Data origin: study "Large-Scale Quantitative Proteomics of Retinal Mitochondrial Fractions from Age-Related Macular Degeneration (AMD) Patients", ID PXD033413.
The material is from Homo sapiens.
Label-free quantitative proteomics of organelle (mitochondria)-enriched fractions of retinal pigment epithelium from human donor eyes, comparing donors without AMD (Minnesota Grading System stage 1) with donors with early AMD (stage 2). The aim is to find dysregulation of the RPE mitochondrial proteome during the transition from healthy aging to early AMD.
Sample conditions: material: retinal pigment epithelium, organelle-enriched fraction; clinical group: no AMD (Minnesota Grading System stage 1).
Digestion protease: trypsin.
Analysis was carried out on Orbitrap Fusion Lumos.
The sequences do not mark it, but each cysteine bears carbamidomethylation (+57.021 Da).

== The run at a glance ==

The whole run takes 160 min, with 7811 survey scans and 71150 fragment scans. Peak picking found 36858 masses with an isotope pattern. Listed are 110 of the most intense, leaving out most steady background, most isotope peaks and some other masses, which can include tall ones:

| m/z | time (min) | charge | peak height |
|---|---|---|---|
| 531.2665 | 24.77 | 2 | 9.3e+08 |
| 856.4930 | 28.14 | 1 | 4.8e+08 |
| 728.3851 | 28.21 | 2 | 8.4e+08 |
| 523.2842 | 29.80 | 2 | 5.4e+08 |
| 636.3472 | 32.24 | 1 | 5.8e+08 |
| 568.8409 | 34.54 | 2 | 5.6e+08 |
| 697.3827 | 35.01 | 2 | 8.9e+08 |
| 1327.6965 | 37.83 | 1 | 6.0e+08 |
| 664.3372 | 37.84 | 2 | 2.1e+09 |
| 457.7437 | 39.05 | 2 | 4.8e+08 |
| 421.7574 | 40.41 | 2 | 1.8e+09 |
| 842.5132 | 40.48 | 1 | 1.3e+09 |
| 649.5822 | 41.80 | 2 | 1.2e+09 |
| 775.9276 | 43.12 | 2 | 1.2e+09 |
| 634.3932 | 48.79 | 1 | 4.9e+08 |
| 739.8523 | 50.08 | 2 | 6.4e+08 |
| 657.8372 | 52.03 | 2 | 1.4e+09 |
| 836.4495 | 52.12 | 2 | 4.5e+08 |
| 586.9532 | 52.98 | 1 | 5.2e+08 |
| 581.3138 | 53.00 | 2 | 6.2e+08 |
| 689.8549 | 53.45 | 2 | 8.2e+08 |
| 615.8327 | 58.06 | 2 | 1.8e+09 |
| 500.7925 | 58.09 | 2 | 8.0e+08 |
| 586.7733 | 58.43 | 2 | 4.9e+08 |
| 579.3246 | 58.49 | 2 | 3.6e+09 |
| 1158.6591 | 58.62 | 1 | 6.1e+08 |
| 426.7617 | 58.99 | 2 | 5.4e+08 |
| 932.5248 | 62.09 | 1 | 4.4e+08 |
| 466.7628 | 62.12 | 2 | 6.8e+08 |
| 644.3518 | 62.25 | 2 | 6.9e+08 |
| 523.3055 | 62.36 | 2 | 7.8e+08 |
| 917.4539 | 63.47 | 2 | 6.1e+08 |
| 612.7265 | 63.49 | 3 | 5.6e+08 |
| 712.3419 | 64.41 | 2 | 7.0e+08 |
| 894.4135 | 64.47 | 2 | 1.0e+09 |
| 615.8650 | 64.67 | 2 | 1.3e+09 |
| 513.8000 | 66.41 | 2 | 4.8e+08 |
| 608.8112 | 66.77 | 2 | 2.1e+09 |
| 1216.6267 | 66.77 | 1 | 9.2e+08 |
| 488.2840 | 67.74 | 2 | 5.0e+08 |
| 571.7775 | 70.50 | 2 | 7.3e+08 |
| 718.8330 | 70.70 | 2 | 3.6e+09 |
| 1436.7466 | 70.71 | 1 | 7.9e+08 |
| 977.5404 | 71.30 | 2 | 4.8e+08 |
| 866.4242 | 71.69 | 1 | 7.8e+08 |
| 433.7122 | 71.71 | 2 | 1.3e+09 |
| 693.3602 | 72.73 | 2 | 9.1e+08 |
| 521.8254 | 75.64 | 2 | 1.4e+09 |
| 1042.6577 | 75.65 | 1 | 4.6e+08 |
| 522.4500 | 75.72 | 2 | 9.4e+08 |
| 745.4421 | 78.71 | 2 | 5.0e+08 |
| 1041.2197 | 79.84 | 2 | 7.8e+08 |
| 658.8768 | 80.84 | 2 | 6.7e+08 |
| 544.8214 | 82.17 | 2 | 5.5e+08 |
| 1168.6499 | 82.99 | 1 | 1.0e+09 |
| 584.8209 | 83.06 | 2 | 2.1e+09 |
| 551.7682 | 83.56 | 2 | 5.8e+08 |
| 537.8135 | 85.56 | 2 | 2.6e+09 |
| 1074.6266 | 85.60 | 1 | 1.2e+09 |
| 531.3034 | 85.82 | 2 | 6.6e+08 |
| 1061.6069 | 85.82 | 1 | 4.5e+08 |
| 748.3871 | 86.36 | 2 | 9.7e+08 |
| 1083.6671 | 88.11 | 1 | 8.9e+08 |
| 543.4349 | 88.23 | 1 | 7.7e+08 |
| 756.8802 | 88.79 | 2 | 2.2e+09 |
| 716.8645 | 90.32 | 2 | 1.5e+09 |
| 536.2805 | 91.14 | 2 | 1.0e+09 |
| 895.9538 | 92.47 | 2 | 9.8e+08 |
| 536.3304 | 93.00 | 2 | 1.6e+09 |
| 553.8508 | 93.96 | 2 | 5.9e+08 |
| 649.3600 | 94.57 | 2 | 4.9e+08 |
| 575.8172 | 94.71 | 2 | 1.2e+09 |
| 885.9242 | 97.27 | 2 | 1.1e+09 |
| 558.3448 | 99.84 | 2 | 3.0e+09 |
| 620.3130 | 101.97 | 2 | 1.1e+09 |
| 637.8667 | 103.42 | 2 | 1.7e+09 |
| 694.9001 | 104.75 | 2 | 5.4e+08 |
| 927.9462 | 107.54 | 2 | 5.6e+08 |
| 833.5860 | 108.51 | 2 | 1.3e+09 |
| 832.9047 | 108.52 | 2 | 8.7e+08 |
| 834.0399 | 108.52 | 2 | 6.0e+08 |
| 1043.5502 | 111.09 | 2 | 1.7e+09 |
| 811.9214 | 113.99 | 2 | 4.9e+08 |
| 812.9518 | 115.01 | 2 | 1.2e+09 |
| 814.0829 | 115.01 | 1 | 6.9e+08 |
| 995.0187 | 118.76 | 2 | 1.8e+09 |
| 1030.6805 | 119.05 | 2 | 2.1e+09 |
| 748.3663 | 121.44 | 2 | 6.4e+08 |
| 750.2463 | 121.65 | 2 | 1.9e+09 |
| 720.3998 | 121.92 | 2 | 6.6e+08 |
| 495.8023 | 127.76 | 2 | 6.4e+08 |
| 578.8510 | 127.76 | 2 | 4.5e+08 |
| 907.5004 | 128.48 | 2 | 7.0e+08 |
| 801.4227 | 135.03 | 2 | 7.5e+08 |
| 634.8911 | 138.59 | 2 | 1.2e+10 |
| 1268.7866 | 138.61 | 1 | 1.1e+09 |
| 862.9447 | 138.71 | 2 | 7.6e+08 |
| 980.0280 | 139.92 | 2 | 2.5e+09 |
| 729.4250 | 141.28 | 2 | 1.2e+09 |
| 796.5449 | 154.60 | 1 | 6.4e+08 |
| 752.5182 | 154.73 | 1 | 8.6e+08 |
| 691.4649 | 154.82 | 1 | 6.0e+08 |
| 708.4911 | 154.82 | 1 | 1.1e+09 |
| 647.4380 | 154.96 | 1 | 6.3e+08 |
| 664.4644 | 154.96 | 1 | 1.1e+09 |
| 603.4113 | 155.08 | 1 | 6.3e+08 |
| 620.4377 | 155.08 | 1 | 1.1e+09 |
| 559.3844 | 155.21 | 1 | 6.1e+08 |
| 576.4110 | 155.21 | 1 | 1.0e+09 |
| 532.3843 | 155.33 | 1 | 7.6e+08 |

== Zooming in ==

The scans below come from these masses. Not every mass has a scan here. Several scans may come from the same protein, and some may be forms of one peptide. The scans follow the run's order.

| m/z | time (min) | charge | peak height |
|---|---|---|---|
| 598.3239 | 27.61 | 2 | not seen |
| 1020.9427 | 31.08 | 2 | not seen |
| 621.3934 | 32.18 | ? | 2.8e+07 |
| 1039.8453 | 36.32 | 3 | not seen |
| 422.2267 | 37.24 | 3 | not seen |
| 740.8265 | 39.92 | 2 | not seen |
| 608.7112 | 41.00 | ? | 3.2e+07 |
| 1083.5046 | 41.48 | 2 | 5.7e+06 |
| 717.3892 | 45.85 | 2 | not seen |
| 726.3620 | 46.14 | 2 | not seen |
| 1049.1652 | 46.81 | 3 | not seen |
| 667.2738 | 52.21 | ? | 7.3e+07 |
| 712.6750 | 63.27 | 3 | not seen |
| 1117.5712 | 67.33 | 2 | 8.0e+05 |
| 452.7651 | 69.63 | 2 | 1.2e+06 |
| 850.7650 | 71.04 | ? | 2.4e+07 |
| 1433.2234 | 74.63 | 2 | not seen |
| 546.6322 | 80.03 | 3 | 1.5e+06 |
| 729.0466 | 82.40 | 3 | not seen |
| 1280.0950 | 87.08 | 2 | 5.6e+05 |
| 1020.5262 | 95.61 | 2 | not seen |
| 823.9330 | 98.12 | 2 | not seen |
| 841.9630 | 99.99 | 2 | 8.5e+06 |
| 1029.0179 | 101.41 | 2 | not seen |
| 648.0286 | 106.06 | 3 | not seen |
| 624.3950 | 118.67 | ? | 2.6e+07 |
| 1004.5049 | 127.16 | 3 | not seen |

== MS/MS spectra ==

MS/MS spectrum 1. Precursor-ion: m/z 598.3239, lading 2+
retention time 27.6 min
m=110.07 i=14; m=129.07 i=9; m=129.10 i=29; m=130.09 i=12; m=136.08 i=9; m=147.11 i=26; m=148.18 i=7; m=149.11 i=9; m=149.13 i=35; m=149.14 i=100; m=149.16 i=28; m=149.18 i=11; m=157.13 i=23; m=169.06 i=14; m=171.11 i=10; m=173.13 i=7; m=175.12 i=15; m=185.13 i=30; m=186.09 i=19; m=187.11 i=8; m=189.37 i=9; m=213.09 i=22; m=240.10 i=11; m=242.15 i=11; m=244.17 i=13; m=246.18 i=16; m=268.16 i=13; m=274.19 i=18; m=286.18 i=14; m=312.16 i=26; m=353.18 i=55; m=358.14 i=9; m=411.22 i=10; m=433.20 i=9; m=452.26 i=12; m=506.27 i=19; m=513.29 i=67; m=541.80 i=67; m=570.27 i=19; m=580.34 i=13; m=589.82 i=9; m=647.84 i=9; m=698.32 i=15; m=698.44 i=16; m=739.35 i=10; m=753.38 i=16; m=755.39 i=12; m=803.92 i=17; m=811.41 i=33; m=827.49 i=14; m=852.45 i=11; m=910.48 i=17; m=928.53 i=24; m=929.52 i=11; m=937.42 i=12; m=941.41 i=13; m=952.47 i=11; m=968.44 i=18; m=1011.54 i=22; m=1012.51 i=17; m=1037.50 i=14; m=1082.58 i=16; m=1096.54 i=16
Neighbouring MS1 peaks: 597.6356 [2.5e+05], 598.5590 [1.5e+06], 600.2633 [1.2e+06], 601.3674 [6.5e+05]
Interpreted peaks: y1 +R at 175.12, y3 +EE at 433.20, y4 +H at 570.27, y5 +Q at 698.32, y6 +L at 811.41, y7 +V at 910.48, y8 +T at 1011.54, y8++ at 506.27, b2 +IA at 185.13, b3 +T at 286.18, b3-H2O at 268.16, a2 at 157.13, precursor-NH3++ at 589.82, imm H at 110.07
Interpretation: IATVLQHEER 0.99
From: GATOR1 complex protein NPRL3 (NPRL3, Q12980)

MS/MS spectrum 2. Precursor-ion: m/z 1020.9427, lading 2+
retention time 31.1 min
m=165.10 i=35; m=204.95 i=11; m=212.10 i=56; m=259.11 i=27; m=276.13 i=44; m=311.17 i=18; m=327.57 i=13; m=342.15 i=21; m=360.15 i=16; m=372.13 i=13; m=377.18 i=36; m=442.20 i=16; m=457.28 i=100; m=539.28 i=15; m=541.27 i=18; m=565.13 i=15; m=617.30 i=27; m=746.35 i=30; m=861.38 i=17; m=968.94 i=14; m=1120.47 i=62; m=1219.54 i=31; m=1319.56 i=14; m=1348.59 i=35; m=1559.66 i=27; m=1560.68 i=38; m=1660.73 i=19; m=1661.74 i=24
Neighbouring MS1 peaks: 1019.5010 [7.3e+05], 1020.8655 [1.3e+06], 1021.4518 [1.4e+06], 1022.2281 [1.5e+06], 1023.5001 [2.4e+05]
Interpreted peaks: none
Interpretation: no reliable match

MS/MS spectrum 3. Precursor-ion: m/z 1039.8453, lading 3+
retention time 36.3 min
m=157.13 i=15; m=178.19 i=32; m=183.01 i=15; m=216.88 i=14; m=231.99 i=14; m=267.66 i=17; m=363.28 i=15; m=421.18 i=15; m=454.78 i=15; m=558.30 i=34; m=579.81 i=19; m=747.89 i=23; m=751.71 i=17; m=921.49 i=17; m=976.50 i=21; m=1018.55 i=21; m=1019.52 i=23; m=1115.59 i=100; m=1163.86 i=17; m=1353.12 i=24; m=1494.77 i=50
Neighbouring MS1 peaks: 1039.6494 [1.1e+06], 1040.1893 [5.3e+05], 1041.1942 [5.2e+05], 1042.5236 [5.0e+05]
Interpreted peaks: y8 at 921.49, y9 +P at 1018.55, y10 +P at 1115.59, y10++ at 558.30, y14 at 1494.77, y14++ at 747.89, a2 at 157.13
Interpretation: AIASASASASGPCVHQQPPGQPPPPQLSSHR 0.60; or none of these 0.40
From: UDP-galactose translocator (SLC35A2, P78381), if the peptide is right

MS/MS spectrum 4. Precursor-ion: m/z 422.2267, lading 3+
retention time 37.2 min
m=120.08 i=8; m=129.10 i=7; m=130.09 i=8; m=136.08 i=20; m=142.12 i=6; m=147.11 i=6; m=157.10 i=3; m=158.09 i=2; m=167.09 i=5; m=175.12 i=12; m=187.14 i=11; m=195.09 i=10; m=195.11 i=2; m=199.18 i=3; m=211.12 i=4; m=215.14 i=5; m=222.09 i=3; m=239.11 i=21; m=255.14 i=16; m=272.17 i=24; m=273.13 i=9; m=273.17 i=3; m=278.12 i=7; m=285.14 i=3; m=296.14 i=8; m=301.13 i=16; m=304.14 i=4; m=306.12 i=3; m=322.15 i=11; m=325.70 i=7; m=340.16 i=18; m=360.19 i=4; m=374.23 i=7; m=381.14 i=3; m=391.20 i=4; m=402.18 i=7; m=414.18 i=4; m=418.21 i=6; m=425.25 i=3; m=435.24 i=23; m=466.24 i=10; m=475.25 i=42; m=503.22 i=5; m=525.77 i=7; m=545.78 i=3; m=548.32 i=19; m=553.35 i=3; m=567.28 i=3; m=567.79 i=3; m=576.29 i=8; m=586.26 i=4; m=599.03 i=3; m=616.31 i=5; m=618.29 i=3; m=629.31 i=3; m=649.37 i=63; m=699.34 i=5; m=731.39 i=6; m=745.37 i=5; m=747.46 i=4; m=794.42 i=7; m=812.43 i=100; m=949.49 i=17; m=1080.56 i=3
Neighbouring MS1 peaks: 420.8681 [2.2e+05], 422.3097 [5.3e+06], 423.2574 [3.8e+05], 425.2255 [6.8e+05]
Interpreted peaks: y1 +R at 175.12, y2 +P at 272.17, y3 +Y at 435.24, y4 +I at 548.32, y5 +T at 649.37, y6 +Y at 812.43, y7 +H at 949.49, y7++ at 475.25, y8++ +T at 525.77, y9++ +T at 576.29, b2 +IT at 215.14, b5 +THY at 616.31, b9++ at 545.78, y1-NH3 at 158.09, y2-NH3 at 255.14, y3-NH3 at 418.21, y6-H2O at 794.42, y7-H2O++ at 466.24, y9-H2O++ at 567.28, b6-H2O at 699.34, a2 at 187.14, internal TH-CO at 211.12, internal TH at 239.11, internal HY-CO at 273.13, internal HY at 301.13, internal TTH-H2O at 322.15, internal TTH at 340.16, internal THY at 402.18, internal TTHY at 503.22, imm Y at 136.08
Interpretation: ITTHYTIYPR 0.99
From: Electron transfer flavoprotein-ubiquinone oxidoreductase, mitochondrial (ETFDH, Q16134)

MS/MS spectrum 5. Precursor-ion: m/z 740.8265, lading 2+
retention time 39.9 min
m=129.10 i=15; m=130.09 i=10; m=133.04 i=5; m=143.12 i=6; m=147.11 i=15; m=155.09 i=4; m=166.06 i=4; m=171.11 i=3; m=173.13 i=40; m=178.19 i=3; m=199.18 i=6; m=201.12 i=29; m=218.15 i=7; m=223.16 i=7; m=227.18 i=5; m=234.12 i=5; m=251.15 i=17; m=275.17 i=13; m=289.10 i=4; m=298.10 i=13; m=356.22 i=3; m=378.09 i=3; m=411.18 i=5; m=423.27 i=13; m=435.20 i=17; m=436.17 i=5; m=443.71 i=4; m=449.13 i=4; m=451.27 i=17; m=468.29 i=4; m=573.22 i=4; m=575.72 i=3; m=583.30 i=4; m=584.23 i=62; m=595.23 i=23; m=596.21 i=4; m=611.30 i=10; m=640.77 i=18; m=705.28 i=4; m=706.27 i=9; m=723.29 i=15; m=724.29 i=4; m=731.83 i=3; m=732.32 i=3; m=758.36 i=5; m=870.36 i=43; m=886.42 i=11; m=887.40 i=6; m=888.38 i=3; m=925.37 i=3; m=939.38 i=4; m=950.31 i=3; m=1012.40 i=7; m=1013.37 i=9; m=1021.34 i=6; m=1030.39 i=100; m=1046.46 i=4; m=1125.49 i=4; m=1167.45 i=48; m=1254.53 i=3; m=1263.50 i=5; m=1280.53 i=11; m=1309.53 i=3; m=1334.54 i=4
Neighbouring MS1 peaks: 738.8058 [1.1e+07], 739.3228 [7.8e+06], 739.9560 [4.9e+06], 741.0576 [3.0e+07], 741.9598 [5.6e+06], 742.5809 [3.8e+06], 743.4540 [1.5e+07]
Interpreted peaks: y1 +K at 147.11, y2 +A at 218.15, y3 +G at 275.17, y4 +C at 435.20, y5 +C at 595.23, y6 +Q at 723.29, y7 +F at 870.36, y8 +C at 1030.39, y9 +H at 1167.45, y9++ at 584.23, y10 +L at 1280.53, y10++ at 640.77, b2 +SL at 201.12, b4 +LH at 451.27, b5 +C at 611.30, b6 +F at 758.36, b7 +Q at 886.42, b7++ at 443.71, b8 +C at 1046.46, b10 +CG at 1263.50, b11 +A at 1334.54, y1-H2O at 129.10, y1-NH3 at 130.09, y6-NH3 at 706.27, y8-NH3 at 1013.37, a2 at 173.13, a4 at 423.27, a5 at 583.30, precursor-H2O++ at 731.83, internal LL-CO at 199.18, internal LH-CO at 223.16, internal LL at 227.18, internal LH at 251.15, internal QC at 289.10, internal HC at 298.10, internal CCG at 378.09, internal LHC at 411.18, internal CFQ at 436.17, internal QCC at 449.13, internal HCFQ at 573.22, imm C(cam) at 133.04
Interpretation: SLLHCFQCCGAK 0.99
From: Long-chain fatty acid transport protein 2 (SLC27A2, O14975)

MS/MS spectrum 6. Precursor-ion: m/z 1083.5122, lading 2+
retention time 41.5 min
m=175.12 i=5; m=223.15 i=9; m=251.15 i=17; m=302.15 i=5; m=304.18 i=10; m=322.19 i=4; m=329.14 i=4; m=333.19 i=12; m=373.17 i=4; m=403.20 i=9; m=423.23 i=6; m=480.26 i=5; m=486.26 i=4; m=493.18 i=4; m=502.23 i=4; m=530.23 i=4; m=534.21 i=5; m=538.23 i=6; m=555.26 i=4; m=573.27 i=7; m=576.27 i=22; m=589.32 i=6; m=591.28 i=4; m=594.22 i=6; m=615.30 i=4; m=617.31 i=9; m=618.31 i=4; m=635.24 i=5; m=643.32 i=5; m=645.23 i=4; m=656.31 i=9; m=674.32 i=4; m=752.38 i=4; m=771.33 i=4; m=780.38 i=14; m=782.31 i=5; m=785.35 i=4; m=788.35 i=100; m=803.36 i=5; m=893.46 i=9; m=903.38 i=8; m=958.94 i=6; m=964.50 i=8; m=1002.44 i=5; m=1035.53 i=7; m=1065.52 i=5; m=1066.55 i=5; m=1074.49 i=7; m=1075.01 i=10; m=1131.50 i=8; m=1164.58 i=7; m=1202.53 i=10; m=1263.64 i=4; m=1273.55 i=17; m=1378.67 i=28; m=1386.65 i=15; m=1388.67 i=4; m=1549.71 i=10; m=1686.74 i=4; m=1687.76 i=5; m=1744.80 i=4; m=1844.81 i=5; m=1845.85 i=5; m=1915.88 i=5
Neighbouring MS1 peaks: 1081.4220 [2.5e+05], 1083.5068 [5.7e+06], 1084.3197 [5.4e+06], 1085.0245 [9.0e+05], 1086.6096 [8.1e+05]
Interpreted peaks: y1 +R at 175.12, y3 +AS at 333.19, y5 +QD at 576.27, y7 +PD at 788.35, y8 +D at 903.38, y9 +V at 1002.44, y10 +E at 1131.50, y11 +A at 1202.53, y12 +A at 1273.55, y13 +L at 1386.65, y14 +Y at 1549.71, y18 at 1915.88, b2 +HL at 251.15, b3 +A at 322.19, b4 +T at 423.23, b5 +G at 480.26, b6 +H at 617.31, b7 +Y at 780.38, b8 +L at 893.46, b9 +A at 964.50, b10 +A at 1035.53, b11 +E at 1164.58, b12 +V at 1263.64, b13 +D at 1378.67, y7-NH3 at 771.33, b3-H2O at 304.18, a2 at 223.15, a6 at 589.32, a7 at 752.38, precursor-H2O++ at 1074.49
Interpretation: HLATGHYLAAEVDPDQDASR 0.99
From: a variant or close relative of Inositol 1,4,5-trisphosphate-gated calcium channel ITPR1 (ITPR1, Q14643)

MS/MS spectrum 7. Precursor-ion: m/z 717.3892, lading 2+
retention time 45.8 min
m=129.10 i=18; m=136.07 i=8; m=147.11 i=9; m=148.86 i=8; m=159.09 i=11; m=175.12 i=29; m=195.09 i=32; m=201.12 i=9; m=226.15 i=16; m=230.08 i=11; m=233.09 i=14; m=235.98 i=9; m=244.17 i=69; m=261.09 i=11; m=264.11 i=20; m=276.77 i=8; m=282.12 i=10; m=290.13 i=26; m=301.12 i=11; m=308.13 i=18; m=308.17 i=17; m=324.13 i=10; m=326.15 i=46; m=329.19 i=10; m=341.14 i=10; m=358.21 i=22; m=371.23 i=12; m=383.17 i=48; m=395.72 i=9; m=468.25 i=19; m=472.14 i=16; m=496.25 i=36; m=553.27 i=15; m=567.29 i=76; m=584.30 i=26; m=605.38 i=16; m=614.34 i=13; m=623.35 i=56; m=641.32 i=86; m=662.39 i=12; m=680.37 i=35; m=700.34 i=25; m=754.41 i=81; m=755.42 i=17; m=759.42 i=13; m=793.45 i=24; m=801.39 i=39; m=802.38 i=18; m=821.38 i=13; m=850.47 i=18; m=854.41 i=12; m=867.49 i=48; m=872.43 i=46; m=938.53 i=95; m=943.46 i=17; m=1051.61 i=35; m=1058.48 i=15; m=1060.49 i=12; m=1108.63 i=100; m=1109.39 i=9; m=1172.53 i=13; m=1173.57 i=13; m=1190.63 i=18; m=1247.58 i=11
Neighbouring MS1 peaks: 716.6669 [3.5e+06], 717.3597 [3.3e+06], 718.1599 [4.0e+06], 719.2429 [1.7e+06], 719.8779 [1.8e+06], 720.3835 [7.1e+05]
Interpreted peaks: y1 +K at 147.11, y2 +P at 244.17, y3 +N at 358.21, y5 +PE at 584.30, y6 +G at 641.32, y7 +L at 754.41, y8 +I at 867.49, y9 +A at 938.53, y10 +L at 1051.61, y11 +G at 1108.63, y12++ +H at 623.35, b3 +STH at 326.15, b4 +G at 383.17, b5 +L at 496.25, b6 +A at 567.29, b7 +I at 680.37, b8 +L at 793.45, b9 +G at 850.47, y1-H2O at 129.10, y2-H2O at 226.15, y12-H2O++ at 614.34, b3-H2O at 308.13, internal HG at 195.09, internal HGL at 308.17, internal PEN at 341.14
Interpretation: STHGLAILGPENPK 0.99
From: Presequence protease, mitochondrial (PITRM1, Q5JRX3)
Apparently also in the isolation window: EMNDAATFYTNR/2 at m/z 716.81, with y1 at 175.12, y4 at 553.27, y5 at 700.34, y6 at 801.39, y7 at 872.43, y8 at 943.46, y9 at 1058.48, y10 at 1172.53

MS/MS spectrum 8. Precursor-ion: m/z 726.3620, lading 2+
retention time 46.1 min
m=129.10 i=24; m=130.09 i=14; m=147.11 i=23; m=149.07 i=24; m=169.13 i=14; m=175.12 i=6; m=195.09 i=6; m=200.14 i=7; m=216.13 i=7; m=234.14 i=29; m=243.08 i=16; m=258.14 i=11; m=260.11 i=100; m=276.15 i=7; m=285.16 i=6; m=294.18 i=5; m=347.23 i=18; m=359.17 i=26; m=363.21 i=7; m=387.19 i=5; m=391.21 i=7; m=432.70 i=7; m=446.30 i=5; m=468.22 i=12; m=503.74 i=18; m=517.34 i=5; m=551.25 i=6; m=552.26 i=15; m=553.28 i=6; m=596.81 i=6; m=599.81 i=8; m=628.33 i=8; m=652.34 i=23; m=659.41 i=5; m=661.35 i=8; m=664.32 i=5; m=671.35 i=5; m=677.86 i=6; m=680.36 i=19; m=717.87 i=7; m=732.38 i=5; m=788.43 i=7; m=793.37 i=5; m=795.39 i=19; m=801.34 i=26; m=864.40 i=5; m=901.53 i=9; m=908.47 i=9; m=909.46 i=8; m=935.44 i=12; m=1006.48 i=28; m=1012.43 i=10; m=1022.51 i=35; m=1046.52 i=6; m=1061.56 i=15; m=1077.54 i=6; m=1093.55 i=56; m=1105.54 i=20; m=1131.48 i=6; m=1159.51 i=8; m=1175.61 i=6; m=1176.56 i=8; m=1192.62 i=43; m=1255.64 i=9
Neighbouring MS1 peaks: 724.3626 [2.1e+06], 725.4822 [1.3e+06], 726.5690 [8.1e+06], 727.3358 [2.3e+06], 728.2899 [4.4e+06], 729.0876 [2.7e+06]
Interpreted peaks: y1 +K at 147.11, y2 +E at 276.15, y4 +FE at 552.26, y5 +K at 680.36, y6 +D at 795.39, y7 +I at 908.47, y8 +N at 1022.51, y9 +A at 1093.55, y10 +V at 1192.62, y10++ at 596.81, b2 +MQ at 260.11, b3 +V at 359.17, b10 at 1176.56, y1-H2O at 129.10, y1-NH3 at 130.09, y2-H2O at 258.14, y3-H2O at 387.19, b2-NH3 at 243.08, internal VAN at 285.16
Interpretation: MQVANIDKFEEK 0.99
From: Mitochondrial inner membrane m-AAA protease component paraplegin (SPG7, Q9UQ90)

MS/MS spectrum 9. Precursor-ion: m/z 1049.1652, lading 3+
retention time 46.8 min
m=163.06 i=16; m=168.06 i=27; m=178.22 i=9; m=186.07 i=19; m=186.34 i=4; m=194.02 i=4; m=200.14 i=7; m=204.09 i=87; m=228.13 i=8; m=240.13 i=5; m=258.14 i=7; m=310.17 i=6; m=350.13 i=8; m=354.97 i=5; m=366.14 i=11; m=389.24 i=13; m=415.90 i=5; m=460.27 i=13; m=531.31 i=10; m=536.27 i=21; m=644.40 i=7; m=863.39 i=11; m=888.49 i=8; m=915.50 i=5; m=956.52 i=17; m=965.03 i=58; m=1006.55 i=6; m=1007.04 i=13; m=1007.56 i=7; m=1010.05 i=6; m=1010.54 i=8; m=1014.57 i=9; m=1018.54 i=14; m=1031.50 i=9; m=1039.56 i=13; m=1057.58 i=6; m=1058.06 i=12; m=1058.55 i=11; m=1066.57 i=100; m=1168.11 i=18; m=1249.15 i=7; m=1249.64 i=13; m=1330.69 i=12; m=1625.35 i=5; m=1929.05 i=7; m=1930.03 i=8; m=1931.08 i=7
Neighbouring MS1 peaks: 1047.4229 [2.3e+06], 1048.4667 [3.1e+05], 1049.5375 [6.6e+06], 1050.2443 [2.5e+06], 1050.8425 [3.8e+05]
Interpreted peaks: none
Interpretation: unidentified

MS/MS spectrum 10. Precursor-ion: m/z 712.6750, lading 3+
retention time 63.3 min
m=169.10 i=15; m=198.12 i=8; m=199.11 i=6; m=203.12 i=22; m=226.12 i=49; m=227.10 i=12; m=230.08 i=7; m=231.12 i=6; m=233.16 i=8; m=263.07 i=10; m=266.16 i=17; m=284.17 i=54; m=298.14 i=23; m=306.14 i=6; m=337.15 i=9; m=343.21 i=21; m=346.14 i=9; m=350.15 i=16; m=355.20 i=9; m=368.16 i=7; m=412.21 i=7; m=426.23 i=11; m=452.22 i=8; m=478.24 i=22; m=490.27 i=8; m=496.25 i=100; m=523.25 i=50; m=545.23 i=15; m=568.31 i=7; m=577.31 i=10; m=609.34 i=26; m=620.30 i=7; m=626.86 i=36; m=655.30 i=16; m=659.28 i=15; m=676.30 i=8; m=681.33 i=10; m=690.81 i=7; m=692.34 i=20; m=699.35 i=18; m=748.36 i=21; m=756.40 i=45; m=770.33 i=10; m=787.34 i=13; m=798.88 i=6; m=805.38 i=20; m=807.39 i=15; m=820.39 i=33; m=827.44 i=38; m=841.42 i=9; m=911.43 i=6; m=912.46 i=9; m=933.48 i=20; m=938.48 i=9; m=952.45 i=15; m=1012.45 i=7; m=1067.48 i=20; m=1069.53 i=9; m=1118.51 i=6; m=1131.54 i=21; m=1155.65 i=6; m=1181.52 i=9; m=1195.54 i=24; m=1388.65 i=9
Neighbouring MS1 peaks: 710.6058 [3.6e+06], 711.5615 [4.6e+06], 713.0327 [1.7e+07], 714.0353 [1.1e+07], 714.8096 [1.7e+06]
Interpreted peaks: y2 +HK at 284.17, y4 +PD at 496.25, y5 +L at 609.34, y6 +F at 756.40, y7 +A at 827.44, y12 at 1388.65, y14++ +PQ at 807.39, b2 +AP at 169.10, b3 +E at 298.14, b5 +PQ at 523.25, b6 +P at 620.30, b7 +Q at 748.36, b8 +G at 805.38, b9 +F at 952.45, b10 +D at 1067.48, b11 +N at 1181.52, y2-H2O at 266.16, y4-H2O at 478.24, y8-NH3 at 938.48, y14-NH3++ at 798.88, y16-NH3++ at 911.43, internal PQ-CO at 198.12, internal PE-CO at 199.11, internal PQ at 226.12, internal PE at 227.10, internal DN at 230.08, internal PDH at 350.15, internal PQGFD at 545.23, internal PQGFDN at 659.28
Interpretation: APEPQPQGFDNQAFLPDHK 0.90; or PAEPQPQGFDNQAFLPDHK 0.10
From: Cadherin-related family member 5 (CDHR5, Q9HBB8)

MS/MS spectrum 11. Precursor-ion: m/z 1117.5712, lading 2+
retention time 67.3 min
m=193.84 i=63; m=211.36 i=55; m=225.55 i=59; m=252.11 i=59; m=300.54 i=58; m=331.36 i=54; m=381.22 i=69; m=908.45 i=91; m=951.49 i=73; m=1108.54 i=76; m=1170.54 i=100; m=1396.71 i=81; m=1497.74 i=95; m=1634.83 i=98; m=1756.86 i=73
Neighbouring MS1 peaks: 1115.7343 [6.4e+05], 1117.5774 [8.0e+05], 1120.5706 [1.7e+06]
Interpreted peaks: y3 +HPK at 381.22, y9 at 908.45, y11 +FD at 1170.54, y13 +LI at 1396.71, y14 +T at 1497.74, y15 +H at 1634.83, b8 at 951.49, precursor-H2O++ at 1108.54
Interpretation: MLINQHTLIFDGSTNPAHPK 0.90
From: [Pyruvate dehydrogenase (acetyl-transferring)] kinase isozyme 2, mitochondrial (PDK2, Q15119)

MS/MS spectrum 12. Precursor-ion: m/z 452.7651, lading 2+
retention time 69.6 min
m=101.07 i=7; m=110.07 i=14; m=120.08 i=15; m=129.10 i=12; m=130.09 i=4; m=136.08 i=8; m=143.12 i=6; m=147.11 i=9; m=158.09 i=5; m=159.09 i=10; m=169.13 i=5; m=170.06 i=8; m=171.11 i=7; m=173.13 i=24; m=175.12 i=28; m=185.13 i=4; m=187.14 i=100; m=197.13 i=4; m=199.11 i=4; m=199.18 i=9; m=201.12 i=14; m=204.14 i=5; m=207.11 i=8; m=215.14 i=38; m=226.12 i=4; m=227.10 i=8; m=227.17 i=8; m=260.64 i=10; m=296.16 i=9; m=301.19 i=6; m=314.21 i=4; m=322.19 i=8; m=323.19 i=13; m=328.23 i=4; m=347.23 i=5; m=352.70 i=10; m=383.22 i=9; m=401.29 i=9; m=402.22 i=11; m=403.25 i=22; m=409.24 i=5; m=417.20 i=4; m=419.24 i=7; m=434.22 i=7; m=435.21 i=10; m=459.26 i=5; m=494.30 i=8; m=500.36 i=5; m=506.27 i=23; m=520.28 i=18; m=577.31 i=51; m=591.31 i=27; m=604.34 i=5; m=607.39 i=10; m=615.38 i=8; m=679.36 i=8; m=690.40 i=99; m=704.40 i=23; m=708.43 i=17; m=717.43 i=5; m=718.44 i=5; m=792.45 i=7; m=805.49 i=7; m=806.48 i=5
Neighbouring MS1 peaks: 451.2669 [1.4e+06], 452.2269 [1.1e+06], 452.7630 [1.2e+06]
Interpreted peaks: y1 +R at 175.12, y2 +F at 322.19, y3 +P at 419.24, y4 +S at 506.27, y5 +A at 577.31, y6 +L at 690.40, b2 +TL at 215.14, b3 +L at 328.23, y1-NH3 at 158.09, y3-NH3 at 402.22, b2-H2O at 197.13, a2 at 187.14, internal LA at 185.13, internal LL-CO at 199.18, internal LL at 227.17, imm F at 120.08
Interpretation: TLLASPFR 0.99
From: Plexin-B3 (PLXNB3, Q9ULL4)

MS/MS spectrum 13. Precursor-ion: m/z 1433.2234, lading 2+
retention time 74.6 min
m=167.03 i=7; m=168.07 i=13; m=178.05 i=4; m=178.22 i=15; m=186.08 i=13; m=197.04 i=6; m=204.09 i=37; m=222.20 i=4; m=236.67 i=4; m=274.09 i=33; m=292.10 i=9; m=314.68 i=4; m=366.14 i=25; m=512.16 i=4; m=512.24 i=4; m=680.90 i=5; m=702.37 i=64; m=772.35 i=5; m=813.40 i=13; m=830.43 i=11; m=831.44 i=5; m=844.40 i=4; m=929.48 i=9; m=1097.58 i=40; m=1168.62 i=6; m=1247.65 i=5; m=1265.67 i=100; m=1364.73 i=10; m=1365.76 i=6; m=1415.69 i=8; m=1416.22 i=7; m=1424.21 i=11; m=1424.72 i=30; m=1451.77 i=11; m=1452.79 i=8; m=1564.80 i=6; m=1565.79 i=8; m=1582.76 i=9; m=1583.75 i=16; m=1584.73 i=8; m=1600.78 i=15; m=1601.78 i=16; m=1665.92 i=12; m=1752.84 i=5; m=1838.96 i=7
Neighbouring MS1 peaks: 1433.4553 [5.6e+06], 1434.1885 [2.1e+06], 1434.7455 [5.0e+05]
Interpreted peaks: y6 at 702.37, y7 +Q at 830.43, y8 +V at 929.48, y10 +PA at 1097.58, y11 +A at 1168.62, y12 +P at 1265.67, y13 +V at 1364.73, y14 +S at 1451.77, y16 +TL at 1665.92, b17 at 1600.78, y7-NH3 at 813.40, y12-H2O at 1247.65, b5-H2O at 512.24, b17-H2O at 1582.76, b17-NH3 at 1583.75, precursor-H2O++ at 1424.21, precursor-NH3++ at 1424.72, b17 isotope at 1601.78
Interpretation: QKGDTPASATAGDTLSVPAPAVQPEESLK 0.90
From: a variant or close relative of MICOS complex subunit MIC60 (IMMT, Q16891)

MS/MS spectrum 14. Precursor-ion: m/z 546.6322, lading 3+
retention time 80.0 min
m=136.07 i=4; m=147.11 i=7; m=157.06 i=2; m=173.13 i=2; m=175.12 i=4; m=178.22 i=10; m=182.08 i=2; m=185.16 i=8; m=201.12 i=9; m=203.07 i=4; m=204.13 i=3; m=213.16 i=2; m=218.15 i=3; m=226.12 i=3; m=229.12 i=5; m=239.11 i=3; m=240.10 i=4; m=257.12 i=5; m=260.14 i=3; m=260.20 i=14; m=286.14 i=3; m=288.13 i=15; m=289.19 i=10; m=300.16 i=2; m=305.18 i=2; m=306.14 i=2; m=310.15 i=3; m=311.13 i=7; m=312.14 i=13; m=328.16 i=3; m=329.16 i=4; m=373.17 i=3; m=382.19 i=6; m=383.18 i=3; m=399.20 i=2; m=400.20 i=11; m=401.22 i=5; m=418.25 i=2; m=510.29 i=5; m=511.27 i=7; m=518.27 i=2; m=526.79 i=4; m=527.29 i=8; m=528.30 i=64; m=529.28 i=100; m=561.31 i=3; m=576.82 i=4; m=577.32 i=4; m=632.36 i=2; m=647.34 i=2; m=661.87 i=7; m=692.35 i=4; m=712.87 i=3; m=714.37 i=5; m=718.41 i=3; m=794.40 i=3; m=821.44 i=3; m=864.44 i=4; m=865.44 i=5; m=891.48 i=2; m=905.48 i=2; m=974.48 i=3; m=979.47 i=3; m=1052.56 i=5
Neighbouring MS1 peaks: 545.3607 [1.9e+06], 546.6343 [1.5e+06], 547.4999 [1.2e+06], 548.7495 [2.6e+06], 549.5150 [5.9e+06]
Interpreted peaks: y1 +K at 147.11, y2 +G at 204.13, y3 +T at 305.18, y6 +DVL at 632.36, y10++ at 527.29, y11++ +V at 576.82, y13++ +GL at 661.87, y14++ +I at 718.41, b2 +SD at 203.07, b4 +IG at 373.17, y4-NH3++ at 201.12, y11++ isotope at 577.32
Interpretation: SDIGLVGNHIDVLTGK 0.90
From: ER degradation-enhancing alpha-mannosidase-like protein 2 (EDEM2, Q9BV94)

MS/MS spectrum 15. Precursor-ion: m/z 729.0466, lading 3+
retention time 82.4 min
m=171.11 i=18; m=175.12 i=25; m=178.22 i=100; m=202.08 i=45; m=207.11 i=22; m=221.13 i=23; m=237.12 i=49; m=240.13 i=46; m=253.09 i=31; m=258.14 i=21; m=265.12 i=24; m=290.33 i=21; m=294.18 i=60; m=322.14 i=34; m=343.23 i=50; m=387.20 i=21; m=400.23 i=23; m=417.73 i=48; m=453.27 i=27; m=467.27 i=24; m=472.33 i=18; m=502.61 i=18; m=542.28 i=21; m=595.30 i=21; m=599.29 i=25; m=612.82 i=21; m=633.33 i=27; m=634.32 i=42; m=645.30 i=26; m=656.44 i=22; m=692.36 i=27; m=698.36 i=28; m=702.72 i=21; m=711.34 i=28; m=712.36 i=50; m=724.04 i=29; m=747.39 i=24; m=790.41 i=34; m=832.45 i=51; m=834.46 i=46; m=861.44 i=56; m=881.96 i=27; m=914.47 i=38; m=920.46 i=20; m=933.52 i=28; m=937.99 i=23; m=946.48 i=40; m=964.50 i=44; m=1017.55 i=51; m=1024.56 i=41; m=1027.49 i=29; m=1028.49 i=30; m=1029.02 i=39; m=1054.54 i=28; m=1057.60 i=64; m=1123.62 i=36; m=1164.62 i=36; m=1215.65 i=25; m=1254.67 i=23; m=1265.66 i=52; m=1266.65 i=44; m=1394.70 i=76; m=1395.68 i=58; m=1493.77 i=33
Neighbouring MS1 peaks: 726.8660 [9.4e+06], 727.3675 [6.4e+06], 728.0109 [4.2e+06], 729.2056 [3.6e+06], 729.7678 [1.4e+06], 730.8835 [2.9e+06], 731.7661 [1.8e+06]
Interpreted peaks: y2 +FK at 294.18, y5 +PNE at 634.32, y6 +R at 790.41, y8 +NL at 1017.55, y9 +F at 1164.62, y10 +T at 1265.66, y10++ at 633.33, y11 +E at 1394.70, y12 +V at 1493.77, y12++ at 747.39, y14++ +GL at 832.45, y16++ +TY at 964.50, y17++ +E at 1029.02, b2 +KE at 258.14, b6 at 692.36, b8 +VE at 920.46, b12++ at 698.36, b15++ +RPN at 881.96, b16++ +E at 946.48, y6-NH3++ at 387.20, b2-H2O at 240.13, internal TYG at 322.14
Interpretation: KETYGLVETFNLRPNEFK 0.99
From: ATP synthase mitochondrial F1 complex assembly factor 1 (ATPAF1, Q5TC12)

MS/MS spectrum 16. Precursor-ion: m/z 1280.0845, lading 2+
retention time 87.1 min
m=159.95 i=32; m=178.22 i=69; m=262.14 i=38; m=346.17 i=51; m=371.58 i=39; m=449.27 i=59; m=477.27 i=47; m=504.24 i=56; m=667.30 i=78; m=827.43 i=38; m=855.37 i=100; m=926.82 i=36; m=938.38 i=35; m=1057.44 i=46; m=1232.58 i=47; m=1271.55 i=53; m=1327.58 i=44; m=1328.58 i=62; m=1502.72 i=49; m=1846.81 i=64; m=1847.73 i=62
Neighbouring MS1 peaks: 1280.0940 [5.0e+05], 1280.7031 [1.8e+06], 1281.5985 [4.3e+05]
Interpreted peaks: y2 +DK at 262.14, y4 +NQ at 504.24, y5 +Y at 667.30, y7 +GM at 855.37, y9 +AM at 1057.44, y13 at 1327.58, y17 at 1846.81, b4 at 477.27, b7 +VHN at 827.43, b10 +FEE at 1232.58, b14 at 1502.72, b3-H2O at 346.17, a4 at 449.27, precursor-NH3++ at 1271.55, y13 isotope at 1328.58
Interpretation: VTYLVHNFEEGGGVAMGMYNQDK 0.90
From: Isocitrate dehydrogenase [NADP] cytoplasmic (IDH1, O75874)

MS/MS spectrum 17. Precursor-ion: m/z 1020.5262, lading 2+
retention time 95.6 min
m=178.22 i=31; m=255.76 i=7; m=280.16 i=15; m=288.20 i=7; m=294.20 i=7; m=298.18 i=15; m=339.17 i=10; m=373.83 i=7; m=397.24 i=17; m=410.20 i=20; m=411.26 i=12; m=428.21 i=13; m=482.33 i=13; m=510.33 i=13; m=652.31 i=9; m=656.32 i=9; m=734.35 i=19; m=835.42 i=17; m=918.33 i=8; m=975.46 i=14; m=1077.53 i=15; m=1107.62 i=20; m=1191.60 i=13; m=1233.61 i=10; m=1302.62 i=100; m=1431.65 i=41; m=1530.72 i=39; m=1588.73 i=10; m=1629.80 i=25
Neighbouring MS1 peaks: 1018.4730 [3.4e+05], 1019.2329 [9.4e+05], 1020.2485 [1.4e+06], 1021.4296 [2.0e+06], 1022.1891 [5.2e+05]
Interpreted peaks: y2 +LR at 288.20, y9 at 975.46, y12 +PTE at 1302.62, y13 +E at 1431.65, y14 +V at 1530.72, y15 +V at 1629.80, b3 +LPS at 298.18, b4 +I at 411.26, b5 +V at 510.33, b3-H2O at 280.16, a5 at 482.33, internal PSIV at 397.24
Interpretation: LPSIVVEPTEGEVESGELR 0.90
From: Protein LBH (LBH, Q53QV2)

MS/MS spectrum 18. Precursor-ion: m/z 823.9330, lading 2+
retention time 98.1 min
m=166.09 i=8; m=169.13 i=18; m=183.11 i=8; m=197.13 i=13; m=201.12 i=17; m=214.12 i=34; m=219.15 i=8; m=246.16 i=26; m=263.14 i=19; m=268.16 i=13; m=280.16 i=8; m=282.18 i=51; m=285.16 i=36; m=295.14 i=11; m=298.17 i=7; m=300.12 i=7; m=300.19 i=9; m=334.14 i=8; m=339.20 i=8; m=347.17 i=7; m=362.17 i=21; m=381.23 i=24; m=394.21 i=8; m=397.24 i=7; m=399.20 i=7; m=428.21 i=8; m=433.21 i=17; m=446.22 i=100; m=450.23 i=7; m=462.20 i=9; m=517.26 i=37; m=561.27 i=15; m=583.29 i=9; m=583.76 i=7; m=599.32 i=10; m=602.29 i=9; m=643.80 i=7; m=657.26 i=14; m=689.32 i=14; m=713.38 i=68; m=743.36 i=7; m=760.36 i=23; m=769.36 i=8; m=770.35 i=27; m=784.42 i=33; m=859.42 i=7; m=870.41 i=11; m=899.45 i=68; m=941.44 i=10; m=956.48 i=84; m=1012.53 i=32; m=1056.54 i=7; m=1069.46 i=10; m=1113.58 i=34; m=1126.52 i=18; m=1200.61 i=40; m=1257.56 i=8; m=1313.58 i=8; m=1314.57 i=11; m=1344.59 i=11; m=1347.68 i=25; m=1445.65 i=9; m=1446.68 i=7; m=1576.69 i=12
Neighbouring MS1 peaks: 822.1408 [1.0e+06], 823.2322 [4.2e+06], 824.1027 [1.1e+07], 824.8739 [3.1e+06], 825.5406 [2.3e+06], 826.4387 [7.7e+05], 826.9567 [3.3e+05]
Interpreted peaks: none
Interpretation: no confident match

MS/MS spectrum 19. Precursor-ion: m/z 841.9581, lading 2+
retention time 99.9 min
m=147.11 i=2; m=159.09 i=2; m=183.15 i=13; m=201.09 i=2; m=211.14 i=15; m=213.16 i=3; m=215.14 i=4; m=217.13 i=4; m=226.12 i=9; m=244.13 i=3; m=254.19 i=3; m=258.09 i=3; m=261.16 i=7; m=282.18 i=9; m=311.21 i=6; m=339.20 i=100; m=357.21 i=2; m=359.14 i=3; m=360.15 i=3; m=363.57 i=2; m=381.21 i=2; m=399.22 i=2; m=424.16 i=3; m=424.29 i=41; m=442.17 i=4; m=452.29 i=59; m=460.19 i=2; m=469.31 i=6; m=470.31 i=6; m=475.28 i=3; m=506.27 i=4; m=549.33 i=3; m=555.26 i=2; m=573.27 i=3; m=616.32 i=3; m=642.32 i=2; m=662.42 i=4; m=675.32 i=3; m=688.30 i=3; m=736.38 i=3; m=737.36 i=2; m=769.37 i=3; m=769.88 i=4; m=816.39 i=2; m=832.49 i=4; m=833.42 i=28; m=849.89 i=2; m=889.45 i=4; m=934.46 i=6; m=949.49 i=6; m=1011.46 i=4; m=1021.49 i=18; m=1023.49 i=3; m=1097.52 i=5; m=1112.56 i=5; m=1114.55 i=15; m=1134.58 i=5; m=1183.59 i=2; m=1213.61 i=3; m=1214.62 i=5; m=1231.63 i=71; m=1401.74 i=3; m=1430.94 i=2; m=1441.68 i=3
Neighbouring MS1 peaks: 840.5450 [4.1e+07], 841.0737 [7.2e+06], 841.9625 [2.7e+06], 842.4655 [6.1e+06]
Interpreted peaks: none
Interpretation: none found

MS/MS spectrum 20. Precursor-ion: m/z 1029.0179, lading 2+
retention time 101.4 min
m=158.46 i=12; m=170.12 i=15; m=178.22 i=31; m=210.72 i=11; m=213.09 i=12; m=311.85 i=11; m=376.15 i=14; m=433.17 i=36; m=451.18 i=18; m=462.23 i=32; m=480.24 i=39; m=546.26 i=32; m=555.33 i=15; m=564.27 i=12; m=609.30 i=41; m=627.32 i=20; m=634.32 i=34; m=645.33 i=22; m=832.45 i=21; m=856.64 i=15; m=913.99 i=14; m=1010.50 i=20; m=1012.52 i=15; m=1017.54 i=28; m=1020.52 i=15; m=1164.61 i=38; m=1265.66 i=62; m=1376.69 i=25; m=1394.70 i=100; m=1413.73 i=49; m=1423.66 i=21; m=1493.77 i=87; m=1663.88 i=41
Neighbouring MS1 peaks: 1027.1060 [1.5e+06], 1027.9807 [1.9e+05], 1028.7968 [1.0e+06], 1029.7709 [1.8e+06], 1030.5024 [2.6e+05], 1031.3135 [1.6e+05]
Against scan 15, the neutral mass is about 128.10 Da lighter. The peaks in common include scan 15's y5, y8, y9, y10, y11, y12 and y14++. Shifted by that mass: scan 15's b6 to 564.27 (b5 here).
Interpreted peaks: y5 at 634.32, y8 +NLR at 1017.54, y9 +F at 1164.61, y10 +T at 1265.66, y11 +E at 1394.70, y12 +V at 1493.77, y14 +GL at 1663.88, y14++ at 832.45, y15++ +Y at 913.99, b4 at 451.18, b5 +L at 564.27, y11-H2O at 1376.69, b2-H2O at 213.09, b3-H2O at 376.15, b4-H2O at 433.17, b5-H2O at 546.26, b6-H2O at 645.33, precursor-NH3++ at 1020.52
Interpretation: ETYGLVETFNLRPNEFK 0.99
From: ATP synthase mitochondrial F1 complex assembly factor 1 (ATPAF1, Q5TC12)

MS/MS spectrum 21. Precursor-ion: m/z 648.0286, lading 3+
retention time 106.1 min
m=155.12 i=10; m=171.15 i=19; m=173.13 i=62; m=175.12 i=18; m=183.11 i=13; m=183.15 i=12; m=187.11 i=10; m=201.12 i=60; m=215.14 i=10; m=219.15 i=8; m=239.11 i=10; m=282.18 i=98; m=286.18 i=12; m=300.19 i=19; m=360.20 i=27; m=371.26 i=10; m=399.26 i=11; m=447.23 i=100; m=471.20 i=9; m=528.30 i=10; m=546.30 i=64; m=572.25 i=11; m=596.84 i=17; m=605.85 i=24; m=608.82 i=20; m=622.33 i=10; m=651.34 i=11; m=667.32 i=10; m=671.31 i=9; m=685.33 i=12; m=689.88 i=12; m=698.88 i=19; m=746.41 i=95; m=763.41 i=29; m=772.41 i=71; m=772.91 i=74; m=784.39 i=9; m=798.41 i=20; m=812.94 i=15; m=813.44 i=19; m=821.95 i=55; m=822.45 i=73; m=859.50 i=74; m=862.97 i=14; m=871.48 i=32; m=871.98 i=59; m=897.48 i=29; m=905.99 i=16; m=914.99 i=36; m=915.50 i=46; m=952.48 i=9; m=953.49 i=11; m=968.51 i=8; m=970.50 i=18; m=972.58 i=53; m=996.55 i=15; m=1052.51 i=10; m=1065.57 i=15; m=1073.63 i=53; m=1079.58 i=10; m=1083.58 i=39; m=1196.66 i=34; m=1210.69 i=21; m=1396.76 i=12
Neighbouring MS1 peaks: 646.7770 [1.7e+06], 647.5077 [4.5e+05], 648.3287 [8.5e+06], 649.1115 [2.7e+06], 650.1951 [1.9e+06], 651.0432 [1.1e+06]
Interpreted peaks: y1 +R at 175.12, y3 +GQ at 360.20, y4 +S at 447.23, y5 +V at 546.30, y7 +VT at 746.41, y8 +L at 859.50, y9 +L at 972.58, y10 +T at 1073.63, y11 +H at 1210.69, y11++ at 605.85, y13++ +GE at 698.88, y14++ +F at 772.41, y15++ +V at 821.95, y16++ +V at 871.48, y17++ +S at 914.99, b2 +LS at 201.12, b3 +V at 300.19, b4 +V at 399.26, b9 at 970.50, b10 +L at 1083.58, b11 +L at 1196.66, y11-H2O++ at 596.84, y14-H2O++ at 763.41, y15-H2O++ at 812.94, y16-NH3++ at 862.97, y17-H2O++ at 905.99, b2-H2O at 183.11, b3-H2O at 282.18, b9-H2O at 952.48, b10-H2O at 1065.57, a2 at 173.13, a4 at 371.26, internal SV at 187.11, internal TL at 215.14, internal HT at 239.11, internal SVV at 286.18, internal FGEH at 471.20, y14++ isotope at 772.91, y15-H2O++ isotope at 813.44, y15++ isotope at 822.45, y16++ isotope at 871.98, y17++ isotope at 915.50
Interpretation: LSVVFGEHTLLVTVSGQR 0.99
From: Ragulator complex protein LAMTOR4 (LAMTOR4, Q0VGL1)

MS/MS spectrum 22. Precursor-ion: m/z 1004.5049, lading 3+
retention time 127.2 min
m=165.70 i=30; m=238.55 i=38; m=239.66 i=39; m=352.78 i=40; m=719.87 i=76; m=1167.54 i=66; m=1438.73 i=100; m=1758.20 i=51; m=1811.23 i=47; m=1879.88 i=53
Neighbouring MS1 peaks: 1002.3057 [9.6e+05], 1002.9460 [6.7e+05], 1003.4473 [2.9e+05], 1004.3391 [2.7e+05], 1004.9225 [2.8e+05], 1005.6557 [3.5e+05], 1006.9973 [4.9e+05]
Interpreted peaks: y13 at 1438.73, y13++ at 719.87, b11 at 1167.54
Interpretation: VDCSGLGPHIMPVPIPLDTAHLDLSSNR 0.60; or none of these 0.40
From: Tsukushi (TSKU, Q8WUA8), if the peptide is right

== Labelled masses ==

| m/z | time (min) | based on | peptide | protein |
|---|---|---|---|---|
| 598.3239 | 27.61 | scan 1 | IATVLQHEER | NPRL3 |
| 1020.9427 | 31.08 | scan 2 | no label | - |
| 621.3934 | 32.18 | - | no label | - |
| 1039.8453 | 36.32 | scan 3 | AIASASASASGPCVHQQPPGQPPPPQLSSHR (uncertain) | SLC35A2, if the peptide is right |
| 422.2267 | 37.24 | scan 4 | ITTHYTIYPR | ETFDH |
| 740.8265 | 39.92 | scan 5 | SLLHCFQCCGAK | SLC27A2 |
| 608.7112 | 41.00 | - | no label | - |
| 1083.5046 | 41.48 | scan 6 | HLATGHYLAAEVDPDQDASR | a variant or close relative of ITPR1 |
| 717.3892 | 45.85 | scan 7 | STHGLAILGPENPK | PITRM1 |
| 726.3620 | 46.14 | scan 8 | MQVANIDKFEEK | SPG7 |
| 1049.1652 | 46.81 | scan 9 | no label | - |
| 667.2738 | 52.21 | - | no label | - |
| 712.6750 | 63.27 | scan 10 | APEPQPQGFDNQAFLPDHK | CDHR5 |
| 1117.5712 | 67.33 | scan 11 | MLINQHTLIFDGSTNPAHPK | PDK2 |
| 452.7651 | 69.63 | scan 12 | TLLASPFR | PLXNB3 |
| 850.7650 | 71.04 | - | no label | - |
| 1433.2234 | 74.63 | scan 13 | QKGDTPASATAGDTLSVPAPAVQPEESLK | a variant or close relative of IMMT |
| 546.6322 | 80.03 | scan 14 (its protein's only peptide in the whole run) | SDIGLVGNHIDVLTGK | EDEM2 (rests on one peptide) |
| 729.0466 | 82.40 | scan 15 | KETYGLVETFNLRPNEFK | ATPAF1 |
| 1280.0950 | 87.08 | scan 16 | VTYLVHNFEEGGGVAMGMYNQDK | IDH1 |
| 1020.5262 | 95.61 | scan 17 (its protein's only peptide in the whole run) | LPSIVVEPTEGEVESGELR | LBH (rests on one peptide) |
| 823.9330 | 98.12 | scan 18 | no label | - |
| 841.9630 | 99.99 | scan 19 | no label | - |
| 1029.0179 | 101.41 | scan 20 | ETYGLVETFNLRPNEFK | ATPAF1 |
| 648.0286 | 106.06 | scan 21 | LSVVFGEHTLLVTVSGQR | LAMTOR4 |
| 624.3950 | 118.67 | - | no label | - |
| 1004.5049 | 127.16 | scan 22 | VDCSGLGPHIMPVPIPLDTAHLDLSSNR (uncertain) | TSKU, if the peptide is right |

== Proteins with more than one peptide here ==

- Scans 15 and 20: 2 peptides of ATP synthase mitochondrial F1 complex assembly factor 1 (ATPAF1, Q5TC12). These scans cover residues 285-302 of its 328 residues.